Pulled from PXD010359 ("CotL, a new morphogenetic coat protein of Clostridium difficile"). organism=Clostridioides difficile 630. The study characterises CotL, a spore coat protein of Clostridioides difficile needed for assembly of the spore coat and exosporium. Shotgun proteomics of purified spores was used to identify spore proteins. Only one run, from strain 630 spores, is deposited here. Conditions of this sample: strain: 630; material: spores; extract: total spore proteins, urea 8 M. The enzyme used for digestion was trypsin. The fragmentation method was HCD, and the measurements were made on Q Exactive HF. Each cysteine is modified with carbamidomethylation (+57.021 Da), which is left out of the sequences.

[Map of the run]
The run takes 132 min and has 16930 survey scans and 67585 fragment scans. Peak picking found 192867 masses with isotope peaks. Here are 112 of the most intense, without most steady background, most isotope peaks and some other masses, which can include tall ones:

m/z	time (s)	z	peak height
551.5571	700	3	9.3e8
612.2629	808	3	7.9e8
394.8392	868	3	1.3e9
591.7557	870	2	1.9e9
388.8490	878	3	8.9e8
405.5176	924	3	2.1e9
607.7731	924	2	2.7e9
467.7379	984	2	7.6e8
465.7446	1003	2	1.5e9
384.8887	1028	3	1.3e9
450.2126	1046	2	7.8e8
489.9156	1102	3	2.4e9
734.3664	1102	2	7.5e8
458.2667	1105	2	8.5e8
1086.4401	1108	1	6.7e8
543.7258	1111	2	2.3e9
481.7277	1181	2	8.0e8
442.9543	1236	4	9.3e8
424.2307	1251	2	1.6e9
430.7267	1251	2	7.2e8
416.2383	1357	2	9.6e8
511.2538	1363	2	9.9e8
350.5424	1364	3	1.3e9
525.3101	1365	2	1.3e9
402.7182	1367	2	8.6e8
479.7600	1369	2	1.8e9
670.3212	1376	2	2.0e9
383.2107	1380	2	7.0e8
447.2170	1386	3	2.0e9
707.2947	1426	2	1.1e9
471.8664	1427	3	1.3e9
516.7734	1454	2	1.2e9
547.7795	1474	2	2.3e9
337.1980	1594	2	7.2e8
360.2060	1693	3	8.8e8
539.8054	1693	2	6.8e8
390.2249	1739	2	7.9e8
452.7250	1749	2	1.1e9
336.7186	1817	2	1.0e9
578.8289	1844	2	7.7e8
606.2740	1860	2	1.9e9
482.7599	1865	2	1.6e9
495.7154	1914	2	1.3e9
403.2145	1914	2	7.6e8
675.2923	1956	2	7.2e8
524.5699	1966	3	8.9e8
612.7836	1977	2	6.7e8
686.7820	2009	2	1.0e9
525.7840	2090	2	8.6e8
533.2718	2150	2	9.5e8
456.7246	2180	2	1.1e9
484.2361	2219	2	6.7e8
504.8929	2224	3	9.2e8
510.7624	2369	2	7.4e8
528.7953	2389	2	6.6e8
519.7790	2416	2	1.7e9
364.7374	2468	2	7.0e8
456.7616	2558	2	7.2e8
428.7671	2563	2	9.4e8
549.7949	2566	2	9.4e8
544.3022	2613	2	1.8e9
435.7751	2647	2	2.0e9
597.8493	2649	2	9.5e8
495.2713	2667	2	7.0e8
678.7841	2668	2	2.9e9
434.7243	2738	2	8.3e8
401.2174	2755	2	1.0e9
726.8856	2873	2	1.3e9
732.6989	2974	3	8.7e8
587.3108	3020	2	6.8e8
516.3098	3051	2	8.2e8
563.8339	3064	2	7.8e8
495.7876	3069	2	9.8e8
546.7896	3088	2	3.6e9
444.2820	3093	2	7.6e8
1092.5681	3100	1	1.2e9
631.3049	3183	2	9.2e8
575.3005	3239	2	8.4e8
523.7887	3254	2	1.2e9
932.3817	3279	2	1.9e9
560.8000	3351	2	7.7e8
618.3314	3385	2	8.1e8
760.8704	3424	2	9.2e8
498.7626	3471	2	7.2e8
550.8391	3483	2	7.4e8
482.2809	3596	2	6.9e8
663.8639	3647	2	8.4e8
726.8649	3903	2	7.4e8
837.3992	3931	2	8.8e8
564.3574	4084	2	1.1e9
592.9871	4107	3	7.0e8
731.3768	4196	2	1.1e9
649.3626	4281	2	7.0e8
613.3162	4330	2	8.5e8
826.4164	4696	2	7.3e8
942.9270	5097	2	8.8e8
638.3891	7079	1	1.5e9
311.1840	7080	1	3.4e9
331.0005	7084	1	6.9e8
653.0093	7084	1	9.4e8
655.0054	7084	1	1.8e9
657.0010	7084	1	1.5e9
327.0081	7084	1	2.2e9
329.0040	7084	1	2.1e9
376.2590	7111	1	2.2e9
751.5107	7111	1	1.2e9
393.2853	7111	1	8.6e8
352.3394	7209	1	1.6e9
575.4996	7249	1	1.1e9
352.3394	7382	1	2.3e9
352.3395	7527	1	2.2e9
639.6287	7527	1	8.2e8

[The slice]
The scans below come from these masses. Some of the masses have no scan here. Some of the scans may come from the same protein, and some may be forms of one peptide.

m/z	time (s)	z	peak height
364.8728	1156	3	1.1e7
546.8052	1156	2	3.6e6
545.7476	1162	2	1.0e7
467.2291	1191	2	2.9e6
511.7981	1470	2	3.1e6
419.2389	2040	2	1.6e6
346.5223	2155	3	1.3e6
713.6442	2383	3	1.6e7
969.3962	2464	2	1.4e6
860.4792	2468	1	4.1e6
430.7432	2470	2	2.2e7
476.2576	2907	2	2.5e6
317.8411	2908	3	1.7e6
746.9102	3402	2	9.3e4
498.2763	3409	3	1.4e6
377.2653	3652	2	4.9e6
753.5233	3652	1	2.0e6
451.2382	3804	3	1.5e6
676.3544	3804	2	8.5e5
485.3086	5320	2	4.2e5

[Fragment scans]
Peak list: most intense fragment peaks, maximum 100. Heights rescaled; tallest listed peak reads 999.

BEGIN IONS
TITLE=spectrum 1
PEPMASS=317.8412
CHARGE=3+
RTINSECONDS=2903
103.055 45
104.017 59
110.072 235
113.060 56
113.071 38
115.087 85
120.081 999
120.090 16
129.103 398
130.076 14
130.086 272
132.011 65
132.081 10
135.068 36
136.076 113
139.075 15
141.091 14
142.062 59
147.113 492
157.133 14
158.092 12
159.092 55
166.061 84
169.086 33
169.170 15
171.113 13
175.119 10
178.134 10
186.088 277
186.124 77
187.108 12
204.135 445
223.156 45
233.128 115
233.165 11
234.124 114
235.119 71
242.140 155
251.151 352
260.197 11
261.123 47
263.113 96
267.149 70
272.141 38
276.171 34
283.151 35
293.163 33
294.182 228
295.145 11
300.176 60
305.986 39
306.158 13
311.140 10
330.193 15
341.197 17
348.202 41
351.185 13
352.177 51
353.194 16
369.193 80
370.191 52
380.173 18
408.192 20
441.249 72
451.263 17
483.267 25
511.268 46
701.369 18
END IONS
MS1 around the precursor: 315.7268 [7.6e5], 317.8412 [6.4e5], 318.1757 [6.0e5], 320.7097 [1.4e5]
Suggested sequence: LHPYFFK (prob. 0.99)
From: Phage tyrosine recombinase (CD630_13330, Q18BK0)
Assigned peaks: 120.08 [immonium F] | 147.11 [y1] | 129.10 [y1-H2O] | 251.15 [b2] | 130.09 [y1-NH3] | 110.07 [immonium H] | 294.18 [y2] | 233.13 [int. PY-CO] | 136.08 [immonium Y] | 441.25 [y3] | 235.12 [int. HP] | 267.15 [int. FF-CO] | 261.12 [int. PY] | 511.27 [b4] | 223.16 [a2] | 348.20 [b3] | 276.17 [y2-H2O] | 408.19 [int. PYF] | 701.37 [y5] | 330.19 [b3-H2O] | 351.19 [y5^2+] | 295.15 [int. FF] | 311.14 [int. YF]

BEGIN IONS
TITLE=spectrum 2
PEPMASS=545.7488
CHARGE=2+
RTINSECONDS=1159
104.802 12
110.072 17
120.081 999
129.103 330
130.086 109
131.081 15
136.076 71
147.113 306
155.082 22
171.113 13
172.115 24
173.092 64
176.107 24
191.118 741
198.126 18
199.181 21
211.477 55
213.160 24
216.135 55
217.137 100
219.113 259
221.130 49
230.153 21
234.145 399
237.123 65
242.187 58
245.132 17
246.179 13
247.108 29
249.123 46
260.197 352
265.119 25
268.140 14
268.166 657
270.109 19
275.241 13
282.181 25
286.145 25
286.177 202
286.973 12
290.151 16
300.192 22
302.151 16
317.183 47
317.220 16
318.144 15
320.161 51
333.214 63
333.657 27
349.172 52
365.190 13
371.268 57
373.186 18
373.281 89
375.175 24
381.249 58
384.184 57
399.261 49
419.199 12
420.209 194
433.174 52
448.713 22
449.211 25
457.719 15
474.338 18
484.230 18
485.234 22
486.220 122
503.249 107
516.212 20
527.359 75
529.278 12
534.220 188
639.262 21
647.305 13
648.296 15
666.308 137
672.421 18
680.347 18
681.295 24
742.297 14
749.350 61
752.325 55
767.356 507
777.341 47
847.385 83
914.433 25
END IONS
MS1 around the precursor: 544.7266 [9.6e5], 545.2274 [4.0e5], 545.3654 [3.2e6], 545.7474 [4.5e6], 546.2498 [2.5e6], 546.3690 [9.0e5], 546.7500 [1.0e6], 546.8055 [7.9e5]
Suggested sequence: unknown

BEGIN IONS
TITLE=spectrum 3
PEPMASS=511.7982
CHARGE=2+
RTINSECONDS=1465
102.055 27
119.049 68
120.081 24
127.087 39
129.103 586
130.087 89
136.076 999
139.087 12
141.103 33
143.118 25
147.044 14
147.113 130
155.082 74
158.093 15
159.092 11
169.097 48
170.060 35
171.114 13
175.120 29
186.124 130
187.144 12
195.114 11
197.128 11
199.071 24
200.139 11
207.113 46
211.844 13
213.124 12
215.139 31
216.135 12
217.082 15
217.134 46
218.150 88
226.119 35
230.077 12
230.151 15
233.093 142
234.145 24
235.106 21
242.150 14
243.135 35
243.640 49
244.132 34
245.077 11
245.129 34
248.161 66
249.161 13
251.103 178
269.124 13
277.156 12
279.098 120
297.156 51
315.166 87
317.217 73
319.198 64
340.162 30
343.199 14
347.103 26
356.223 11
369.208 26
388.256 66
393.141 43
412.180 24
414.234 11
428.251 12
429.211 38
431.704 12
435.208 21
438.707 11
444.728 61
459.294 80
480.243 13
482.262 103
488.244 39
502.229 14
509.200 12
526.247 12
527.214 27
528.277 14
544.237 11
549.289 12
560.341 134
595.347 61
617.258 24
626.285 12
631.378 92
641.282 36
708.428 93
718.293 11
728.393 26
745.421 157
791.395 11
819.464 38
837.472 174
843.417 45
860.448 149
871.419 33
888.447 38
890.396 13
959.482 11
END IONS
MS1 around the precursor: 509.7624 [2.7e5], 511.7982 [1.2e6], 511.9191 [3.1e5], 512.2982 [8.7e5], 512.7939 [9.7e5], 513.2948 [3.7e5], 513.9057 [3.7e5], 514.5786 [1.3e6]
Suggested sequence: GKELIYATK (prob. 0.99)
From: Phage tyrosine recombinase (CD630_13330, Q18BK0)
Assigned peaks: 136.08 [immonium Y] | 129.10 [y1-H2O] | 837.47 [y7] | 186.12 [b2] | 147.11 [y1] | 482.26 [y4] | 708.43 [y6] | 130.09 [y1-NH3] | 315.17 [b3] | 248.16 [y2] | 319.20 [y3] | 595.35 [y5] | 297.16 [b3-H2O] | 169.10 [b2-NH3] | 819.46 [y7-H2O] | 102.06 [immonium E] | 230.15 [y2-H2O] | 428.25 [b4]

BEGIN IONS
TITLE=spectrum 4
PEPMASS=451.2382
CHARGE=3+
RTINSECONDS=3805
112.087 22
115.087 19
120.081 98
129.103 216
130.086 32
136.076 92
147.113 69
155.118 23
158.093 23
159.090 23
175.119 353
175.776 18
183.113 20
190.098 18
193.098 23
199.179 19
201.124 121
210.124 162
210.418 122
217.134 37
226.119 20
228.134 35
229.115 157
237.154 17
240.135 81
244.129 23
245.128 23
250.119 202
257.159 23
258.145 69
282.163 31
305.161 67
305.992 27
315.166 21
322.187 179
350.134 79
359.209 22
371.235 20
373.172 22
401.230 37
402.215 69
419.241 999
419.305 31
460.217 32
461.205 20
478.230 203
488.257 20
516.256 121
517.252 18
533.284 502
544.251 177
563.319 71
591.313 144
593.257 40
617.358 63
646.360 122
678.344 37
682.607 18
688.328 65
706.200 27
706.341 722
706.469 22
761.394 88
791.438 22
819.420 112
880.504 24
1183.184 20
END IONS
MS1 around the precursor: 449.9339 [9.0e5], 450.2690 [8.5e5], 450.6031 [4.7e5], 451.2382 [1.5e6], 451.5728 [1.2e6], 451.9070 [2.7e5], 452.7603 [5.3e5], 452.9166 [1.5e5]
Suggested sequence: KEGYIDINPFR (prob. 0.99)
From: Phage tyrosine recombinase (CD630_13330, Q18BK0)
Assigned peaks: 419.24 [y3] | 706.34 [b6] | 533.28 [y4] | 175.12 [y1] | 478.23 [b4] | 322.19 [y2] | 210.12 [y3^2+] | 591.31 [b5] | 516.26 [y4-NH3] | 819.42 [b7] | 120.08 [immonium F] | 136.08 [immonium Y] | 761.39 [y6] | 240.14 [b2-H2O] | 350.13 [int. EGY] | 563.32 [a5] | 258.15 [b2] | 402.22 [y3-NH3] | 305.16 [y2-NH3] | 688.33 [b6-H2O] | 678.34 [a6] | 401.23 [y3-H2O] | 217.13 [int. PF-CO] | 228.13 [int. IN] | 460.22 [b4-H2O] | 158.09 [y1-NH3] | 245.13 [int. PF] | 112.09 [immonium R-NH3] | 315.17 [b3] | 461.21 [b4-NH3]

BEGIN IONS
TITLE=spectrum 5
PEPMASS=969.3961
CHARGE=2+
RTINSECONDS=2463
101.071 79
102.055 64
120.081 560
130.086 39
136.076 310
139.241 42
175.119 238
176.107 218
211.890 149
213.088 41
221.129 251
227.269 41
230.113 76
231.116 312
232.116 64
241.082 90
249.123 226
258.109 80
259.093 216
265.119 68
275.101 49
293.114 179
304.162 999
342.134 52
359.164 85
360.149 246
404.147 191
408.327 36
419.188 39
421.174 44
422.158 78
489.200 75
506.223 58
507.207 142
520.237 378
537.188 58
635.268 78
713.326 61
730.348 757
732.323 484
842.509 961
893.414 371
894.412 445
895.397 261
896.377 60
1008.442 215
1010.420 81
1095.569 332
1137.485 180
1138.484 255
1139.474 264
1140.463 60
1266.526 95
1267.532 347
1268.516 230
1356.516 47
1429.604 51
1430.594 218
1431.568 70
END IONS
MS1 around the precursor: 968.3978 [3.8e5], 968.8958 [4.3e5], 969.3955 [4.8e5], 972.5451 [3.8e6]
Suggested sequence: unknown

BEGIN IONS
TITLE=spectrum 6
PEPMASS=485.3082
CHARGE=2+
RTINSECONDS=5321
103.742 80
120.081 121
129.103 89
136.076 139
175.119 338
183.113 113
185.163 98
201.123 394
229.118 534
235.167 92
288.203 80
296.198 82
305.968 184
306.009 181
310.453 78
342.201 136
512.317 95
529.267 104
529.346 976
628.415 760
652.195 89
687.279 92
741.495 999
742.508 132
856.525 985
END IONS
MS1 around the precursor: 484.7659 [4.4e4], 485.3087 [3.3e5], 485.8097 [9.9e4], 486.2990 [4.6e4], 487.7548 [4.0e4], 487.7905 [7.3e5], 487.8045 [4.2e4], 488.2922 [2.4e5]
Suggested sequence: IDLVQLLR (prob. 0.99)
From: histidine kinase (CD630_22880, Q185F9)
Assigned peaks: 741.50 [y6] | 856.53 [y7] | 529.35 [y4] | 628.42 [y5] | 229.12 [b2] | 201.12 [a2] | 175.12 [y1] | 342.20 [b3] | 512.32 [y4-NH3] | 288.20 [y2]

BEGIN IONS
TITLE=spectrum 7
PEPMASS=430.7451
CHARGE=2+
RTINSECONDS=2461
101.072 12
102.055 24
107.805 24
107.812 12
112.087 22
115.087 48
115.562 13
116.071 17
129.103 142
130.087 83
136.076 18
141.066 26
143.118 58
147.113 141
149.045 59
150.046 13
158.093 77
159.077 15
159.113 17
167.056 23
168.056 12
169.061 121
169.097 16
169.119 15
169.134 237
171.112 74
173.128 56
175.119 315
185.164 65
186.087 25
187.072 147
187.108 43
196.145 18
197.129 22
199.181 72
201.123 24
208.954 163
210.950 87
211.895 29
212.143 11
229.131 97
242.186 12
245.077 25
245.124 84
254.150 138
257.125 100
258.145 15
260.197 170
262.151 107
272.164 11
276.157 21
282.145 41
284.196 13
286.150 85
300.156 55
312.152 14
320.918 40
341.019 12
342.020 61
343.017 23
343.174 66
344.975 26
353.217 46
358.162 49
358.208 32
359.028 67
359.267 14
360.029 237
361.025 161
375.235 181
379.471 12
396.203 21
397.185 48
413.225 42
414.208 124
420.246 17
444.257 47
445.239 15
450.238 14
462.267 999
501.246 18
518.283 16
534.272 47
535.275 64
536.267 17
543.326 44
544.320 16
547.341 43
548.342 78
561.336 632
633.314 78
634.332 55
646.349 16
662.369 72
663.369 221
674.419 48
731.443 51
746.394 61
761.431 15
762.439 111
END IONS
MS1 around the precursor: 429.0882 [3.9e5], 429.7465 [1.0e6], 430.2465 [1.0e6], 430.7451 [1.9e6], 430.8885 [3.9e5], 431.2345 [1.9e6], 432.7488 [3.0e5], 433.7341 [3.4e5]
Suggested sequence: EGIVSLSR (prob. 0.99)
From: Transcriptional regulator, Crp family (CD630_06290, Q189H6)
Assigned peaks: 462.27 [y4] | 561.34 [y5] | 175.12 [y1] | 375.24 [y3] | 187.07 [b2] | 169.06 [b2-H2O] | 262.15 [y2] | 245.12 [y2-NH3] | 158.09 [y1-NH3] | 171.11 [int. GI] | 143.12 [int. GI-CO] | 173.13 [int. SL-CO] | 300.16 [b3] | 731.44 [y7] | 674.42 [y6] | 444.26 [y4-H2O] | 543.33 [y5-H2O] | 187.11 [int. VS] | 282.15 [b3-H2O] | 358.21 [y3-NH3] | 102.06 [a1] | 201.12 [int. SL] | 112.09 [immonium R-NH3] | 159.11 [int. VS-CO] | 169.10 [int. VS-H2O] | 445.24 [y4-NH3] | 159.08 [a2] | 272.16 [a3]

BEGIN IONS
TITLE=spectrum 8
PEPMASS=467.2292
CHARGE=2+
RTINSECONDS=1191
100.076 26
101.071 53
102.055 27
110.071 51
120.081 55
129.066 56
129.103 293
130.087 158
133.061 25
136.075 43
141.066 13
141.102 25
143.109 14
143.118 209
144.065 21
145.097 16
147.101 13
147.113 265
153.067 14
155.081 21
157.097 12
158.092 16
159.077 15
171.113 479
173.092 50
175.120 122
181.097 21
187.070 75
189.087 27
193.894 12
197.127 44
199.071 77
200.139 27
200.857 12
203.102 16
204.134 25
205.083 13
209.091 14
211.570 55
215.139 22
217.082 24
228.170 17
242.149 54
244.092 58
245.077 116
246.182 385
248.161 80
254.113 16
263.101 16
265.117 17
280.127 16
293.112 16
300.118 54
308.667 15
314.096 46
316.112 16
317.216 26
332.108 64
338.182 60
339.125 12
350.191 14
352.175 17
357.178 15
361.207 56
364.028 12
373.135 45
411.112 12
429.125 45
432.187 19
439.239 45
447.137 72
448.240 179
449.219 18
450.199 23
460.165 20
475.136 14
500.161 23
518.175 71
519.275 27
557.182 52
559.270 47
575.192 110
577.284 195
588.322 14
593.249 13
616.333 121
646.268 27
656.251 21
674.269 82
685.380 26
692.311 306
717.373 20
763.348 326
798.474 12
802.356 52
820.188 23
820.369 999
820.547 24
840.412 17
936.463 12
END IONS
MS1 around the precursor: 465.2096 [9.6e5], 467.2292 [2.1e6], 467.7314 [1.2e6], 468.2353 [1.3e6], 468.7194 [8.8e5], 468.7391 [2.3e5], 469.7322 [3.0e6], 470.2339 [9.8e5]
Suggested sequence: LGADESDVK (prob. 0.99)
From: Phage tyrosine recombinase (CD630_13330, Q18BK0)
Assigned peaks: 820.37 [y8] | 171.11 [b2] | 246.18 [y2] | 763.35 [y7] | 692.31 [y6] | 129.10 [y1-H2O] | 147.11 [y1] | 143.12 [a2] | 577.28 [y5] | 448.24 [y4] | 130.09 [y1-NH3] | 245.08 [int. DE] | 199.07 [int. ES-H2O] | 187.07 [int. AD] | 447.14 [int. DESD] | 332.11 [int. DES] | 244.09 [int. GAD] | 361.21 [y3] | 129.07 [int. GA] | 242.15 [b3] | 101.07 [int. GA-CO] | 802.36 [y8-H2O] | 559.27 [y5-H2O] | 373.14 [int. GADE] | 102.06 [immonium E] | 189.09 [int. ES-CO] | 217.08 [int. ES] | 228.17 [y2-H2O] | 316.11 [int. ADE] | 357.18 [b4] | 159.08 [int. AD-CO]

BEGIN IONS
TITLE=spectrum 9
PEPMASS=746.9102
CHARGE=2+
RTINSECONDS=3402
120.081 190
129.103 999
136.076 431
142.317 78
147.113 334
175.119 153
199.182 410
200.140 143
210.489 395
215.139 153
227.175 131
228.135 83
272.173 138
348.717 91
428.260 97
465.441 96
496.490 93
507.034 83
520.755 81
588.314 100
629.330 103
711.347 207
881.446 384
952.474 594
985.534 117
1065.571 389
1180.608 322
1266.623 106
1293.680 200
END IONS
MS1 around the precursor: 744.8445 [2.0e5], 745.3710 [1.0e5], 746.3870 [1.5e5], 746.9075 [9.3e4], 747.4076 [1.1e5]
Suggested sequence: KALDLAGLSQYSAR (prob. 0.99)
From: Phage tyrosine recombinase (CD630_13330, Q18BK0)
Assigned peaks: 952.47 [y9] | 136.08 [immonium Y] | 1065.57 [y10] | 881.45 [y8] | 1180.61 [y11] | 711.35 [y6] | 1293.68 [y12] | 175.12 [y1] | 200.14 [b2]

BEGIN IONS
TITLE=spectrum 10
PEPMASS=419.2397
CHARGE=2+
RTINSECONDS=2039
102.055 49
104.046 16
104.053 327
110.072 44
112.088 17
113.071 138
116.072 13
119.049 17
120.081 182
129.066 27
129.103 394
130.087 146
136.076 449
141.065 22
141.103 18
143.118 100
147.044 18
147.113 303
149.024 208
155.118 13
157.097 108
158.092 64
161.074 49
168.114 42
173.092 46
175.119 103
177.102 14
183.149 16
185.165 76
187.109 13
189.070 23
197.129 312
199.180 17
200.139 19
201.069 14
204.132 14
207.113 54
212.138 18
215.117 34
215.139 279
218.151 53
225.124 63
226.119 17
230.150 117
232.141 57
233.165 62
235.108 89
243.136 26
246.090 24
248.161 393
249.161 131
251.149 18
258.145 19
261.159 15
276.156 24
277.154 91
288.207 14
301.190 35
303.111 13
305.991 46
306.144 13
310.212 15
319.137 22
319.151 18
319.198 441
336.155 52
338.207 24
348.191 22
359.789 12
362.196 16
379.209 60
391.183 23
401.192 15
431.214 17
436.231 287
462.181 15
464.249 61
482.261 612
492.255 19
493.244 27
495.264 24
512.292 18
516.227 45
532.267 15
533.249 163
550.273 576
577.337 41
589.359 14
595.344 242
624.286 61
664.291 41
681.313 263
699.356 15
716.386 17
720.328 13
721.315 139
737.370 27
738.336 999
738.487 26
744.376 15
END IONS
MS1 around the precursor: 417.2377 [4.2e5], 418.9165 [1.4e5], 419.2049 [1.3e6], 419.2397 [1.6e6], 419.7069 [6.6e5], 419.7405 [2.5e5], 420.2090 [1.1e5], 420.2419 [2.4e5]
Compared with scan 3, this peptide measures about 185.12 Da lighter. Shared peaks include scan 3's y1, y2, y3, y4 and y5. Shifted by that mass: that scan's b4 to 243.14 (b2 here).
Suggested sequence: ELIYATK (prob. 0.90)
From: Phage tyrosine recombinase (CD630_13330, Q18BK0)
Assigned peaks: 482.26 [y4] | 136.08 [immonium Y] | 319.20 [y3] | 129.10 [y1-H2O] | 248.16 [y2] | 147.11 [y1] | 215.14 [a2] | 595.34 [y5] | 130.09 [y1-NH3] | 230.15 [y2-H2O] | 225.12 [b2-H2O] | 464.25 [y4-H2O] | 336.16 [int. YAT] | 102.06 [a1] | 577.34 [y5-H2O] | 301.19 [y3-H2O] | 243.14 [b2] | 338.21 [b3-H2O] | 348.19 [int. IYA]
Probable second peptide in the scan: VGMNGFGR/2 at m/z 419.21, with 157.10 [b2] | 175.12 [y1] | 232.14 [y2] | 379.21 [y3] | 436.23 [y4] | 550.27 [y5] | 681.31 [y6] | 738.34 [y7]

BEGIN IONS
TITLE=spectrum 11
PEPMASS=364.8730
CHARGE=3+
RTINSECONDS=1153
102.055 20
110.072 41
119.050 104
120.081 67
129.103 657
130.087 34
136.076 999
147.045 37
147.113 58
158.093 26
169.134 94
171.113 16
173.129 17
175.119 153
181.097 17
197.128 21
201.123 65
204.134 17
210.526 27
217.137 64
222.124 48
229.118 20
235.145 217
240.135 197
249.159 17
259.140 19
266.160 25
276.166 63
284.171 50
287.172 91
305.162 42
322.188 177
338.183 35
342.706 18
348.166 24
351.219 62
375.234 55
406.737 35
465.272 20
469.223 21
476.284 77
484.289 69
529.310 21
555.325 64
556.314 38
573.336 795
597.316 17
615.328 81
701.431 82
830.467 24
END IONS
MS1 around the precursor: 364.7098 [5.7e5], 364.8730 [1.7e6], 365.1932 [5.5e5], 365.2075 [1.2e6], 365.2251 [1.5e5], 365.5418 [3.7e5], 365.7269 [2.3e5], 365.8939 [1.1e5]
Suggested sequence: YVEKPTVTR (prob. 0.99)
From: Phage tyrosine recombinase (CD630_13330, Q18BK0)
Assigned peaks: 136.08 [immonium Y] | 573.34 [y5] | 235.15 [a2] | 175.12 [y1] | 287.17 [y5^2+] | 701.43 [y6] | 476.28 [y4] | 201.12 [int. TV] | 555.33 [y5-H2O] | 276.17 [y2] | 351.22 [y6^2+] | 375.23 [y3] | 556.31 [y5-NH3] | 406.74 [y7-H2O^2+] | 158.09 [y1-NH3] | 830.47 [y7] | 465.27 [y8^2+] | 229.12 [int. VE] | 102.06 [immonium E] | 259.14 [y2-NH3] | 342.71 [y6-NH3^2+] | 173.13 [int. TV-CO]

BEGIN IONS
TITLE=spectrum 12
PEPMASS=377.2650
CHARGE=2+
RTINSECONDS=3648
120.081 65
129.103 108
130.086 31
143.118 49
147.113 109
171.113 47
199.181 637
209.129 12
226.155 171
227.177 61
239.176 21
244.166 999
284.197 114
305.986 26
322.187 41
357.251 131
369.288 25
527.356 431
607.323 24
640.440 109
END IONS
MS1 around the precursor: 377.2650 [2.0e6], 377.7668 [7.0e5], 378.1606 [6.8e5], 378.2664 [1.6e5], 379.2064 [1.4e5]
Suggested sequence: LIGILPK (prob. 0.99)
From: Phage tyrosine recombinase (CD630_13330, Q18BK0)
Assigned peaks: 244.17 [y2] | 199.18 [a2] | 527.36 [y5] | 226.16 [y2-H2O] | 357.25 [y3] | 284.20 [b3] | 640.44 [y6] | 147.11 [y1] | 129.10 [y1-H2O] | 227.18 [b2] | 143.12 [int. IG-CO] | 171.11 [int. IG] | 130.09 [y1-NH3]

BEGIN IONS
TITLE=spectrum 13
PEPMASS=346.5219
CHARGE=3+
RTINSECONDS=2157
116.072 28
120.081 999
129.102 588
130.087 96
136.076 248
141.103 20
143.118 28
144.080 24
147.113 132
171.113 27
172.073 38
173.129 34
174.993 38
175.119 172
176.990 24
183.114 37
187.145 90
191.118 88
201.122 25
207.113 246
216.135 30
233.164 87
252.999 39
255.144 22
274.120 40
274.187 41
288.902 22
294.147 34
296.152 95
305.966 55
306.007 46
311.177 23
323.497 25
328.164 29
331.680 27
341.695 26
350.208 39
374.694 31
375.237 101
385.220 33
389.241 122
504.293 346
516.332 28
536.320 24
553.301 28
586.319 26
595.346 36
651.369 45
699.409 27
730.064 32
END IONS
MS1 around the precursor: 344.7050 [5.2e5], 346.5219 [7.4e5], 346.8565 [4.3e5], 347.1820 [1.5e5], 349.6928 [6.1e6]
Suggested sequence: not identified

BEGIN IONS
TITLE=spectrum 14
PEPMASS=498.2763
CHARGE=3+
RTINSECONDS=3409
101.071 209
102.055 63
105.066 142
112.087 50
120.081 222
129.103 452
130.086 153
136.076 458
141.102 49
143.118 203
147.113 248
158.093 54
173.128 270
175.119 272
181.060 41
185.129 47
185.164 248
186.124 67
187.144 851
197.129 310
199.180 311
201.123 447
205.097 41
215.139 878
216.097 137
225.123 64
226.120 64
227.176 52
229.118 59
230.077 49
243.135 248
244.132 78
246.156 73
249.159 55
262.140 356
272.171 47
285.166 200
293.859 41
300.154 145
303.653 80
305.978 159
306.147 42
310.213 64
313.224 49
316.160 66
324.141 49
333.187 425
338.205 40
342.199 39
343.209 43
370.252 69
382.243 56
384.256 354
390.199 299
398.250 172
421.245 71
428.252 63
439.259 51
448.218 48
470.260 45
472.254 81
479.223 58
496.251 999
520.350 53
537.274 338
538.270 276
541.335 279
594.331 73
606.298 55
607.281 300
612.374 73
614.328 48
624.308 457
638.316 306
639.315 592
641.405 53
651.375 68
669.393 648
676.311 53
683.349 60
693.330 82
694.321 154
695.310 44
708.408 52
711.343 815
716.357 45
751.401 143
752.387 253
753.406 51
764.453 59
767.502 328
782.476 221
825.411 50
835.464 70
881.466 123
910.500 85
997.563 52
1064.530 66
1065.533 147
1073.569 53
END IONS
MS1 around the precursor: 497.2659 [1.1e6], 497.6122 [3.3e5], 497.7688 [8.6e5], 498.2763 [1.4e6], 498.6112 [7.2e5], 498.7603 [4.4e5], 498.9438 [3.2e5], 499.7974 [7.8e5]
Suggested sequence: KALDLAGLSQYSAR (prob. 0.99)
From: Phage tyrosine recombinase (CD630_13330, Q18BK0)
Assigned peaks: 496.25 [y4] | 711.34 [y6] | 669.39 [b7] | 136.08 [immonium Y] | 624.31 [y5] | 333.19 [y3] | 607.28 [y5-NH3] | 541.34 [b5] | 175.12 [y1] | 782.48 [b8] | 101.07 [immonium Q] | 694.32 [y6-NH3] | 300.15 [int. ALD] | 693.33 [y6-H2O] | 303.65 [y5-H2O^2+] | 246.16 [y2] | 612.37 [b6] | 651.38 [b7-H2O] | 316.16 [y3-NH3] | 428.25 [b4] | 479.22 [y4-NH3] | 606.30 [y5-H2O] | 158.09 [y1-NH3] | 997.56 [b10] | 112.09 [immonium R-NH3] | 313.22 [b3]

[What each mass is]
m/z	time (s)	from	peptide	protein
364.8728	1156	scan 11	YVEKPTVTR	Phage tyrosine recombinase (Q18BK0)
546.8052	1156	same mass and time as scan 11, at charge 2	YVEKPTVTR	Phage tyrosine recombinase (Q18BK0)
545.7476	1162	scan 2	unknown	-
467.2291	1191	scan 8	LGADESDVK	Phage tyrosine recombinase (Q18BK0)
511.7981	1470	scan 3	GKELIYATK	Phage tyrosine recombinase (Q18BK0)
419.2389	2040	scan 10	ELIYATK	Phage tyrosine recombinase (Q18BK0)
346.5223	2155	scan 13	unknown	-
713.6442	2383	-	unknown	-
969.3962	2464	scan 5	unknown	-
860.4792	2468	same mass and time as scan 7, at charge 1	EGIVSLSR	Transcriptional regulator, Crp family (Q189H6)
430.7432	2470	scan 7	EGIVSLSR	Transcriptional regulator, Crp family (Q189H6)
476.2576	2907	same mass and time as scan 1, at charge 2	LHPYFFK	Phage tyrosine recombinase (Q18BK0)
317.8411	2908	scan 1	LHPYFFK	Phage tyrosine recombinase (Q18BK0)
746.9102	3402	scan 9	KALDLAGLSQYSAR	Phage tyrosine recombinase (Q18BK0)
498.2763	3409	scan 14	KALDLAGLSQYSAR	Phage tyrosine recombinase (Q18BK0)
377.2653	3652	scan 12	LIGILPK	Phage tyrosine recombinase (Q18BK0)
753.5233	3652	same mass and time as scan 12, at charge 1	LIGILPK	Phage tyrosine recombinase (Q18BK0)
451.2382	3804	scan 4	KEGYIDINPFR	Phage tyrosine recombinase (Q18BK0)
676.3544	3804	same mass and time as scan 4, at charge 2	KEGYIDINPFR	Phage tyrosine recombinase (Q18BK0)
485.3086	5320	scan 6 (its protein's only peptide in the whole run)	IDLVQLLR	histidine kinase (Q185F9) (rests on one peptide)

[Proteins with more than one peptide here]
- Scans 1, 3, 4, 8, 9, 10, 11, 12 and 14: 8 peptides of Phage tyrosine recombinase (CD630_13330, Q18BK0). These scans cover residues 43-51, 86-105, 121-127, 180-186, 228-241 and 254-262 of its 302 residues.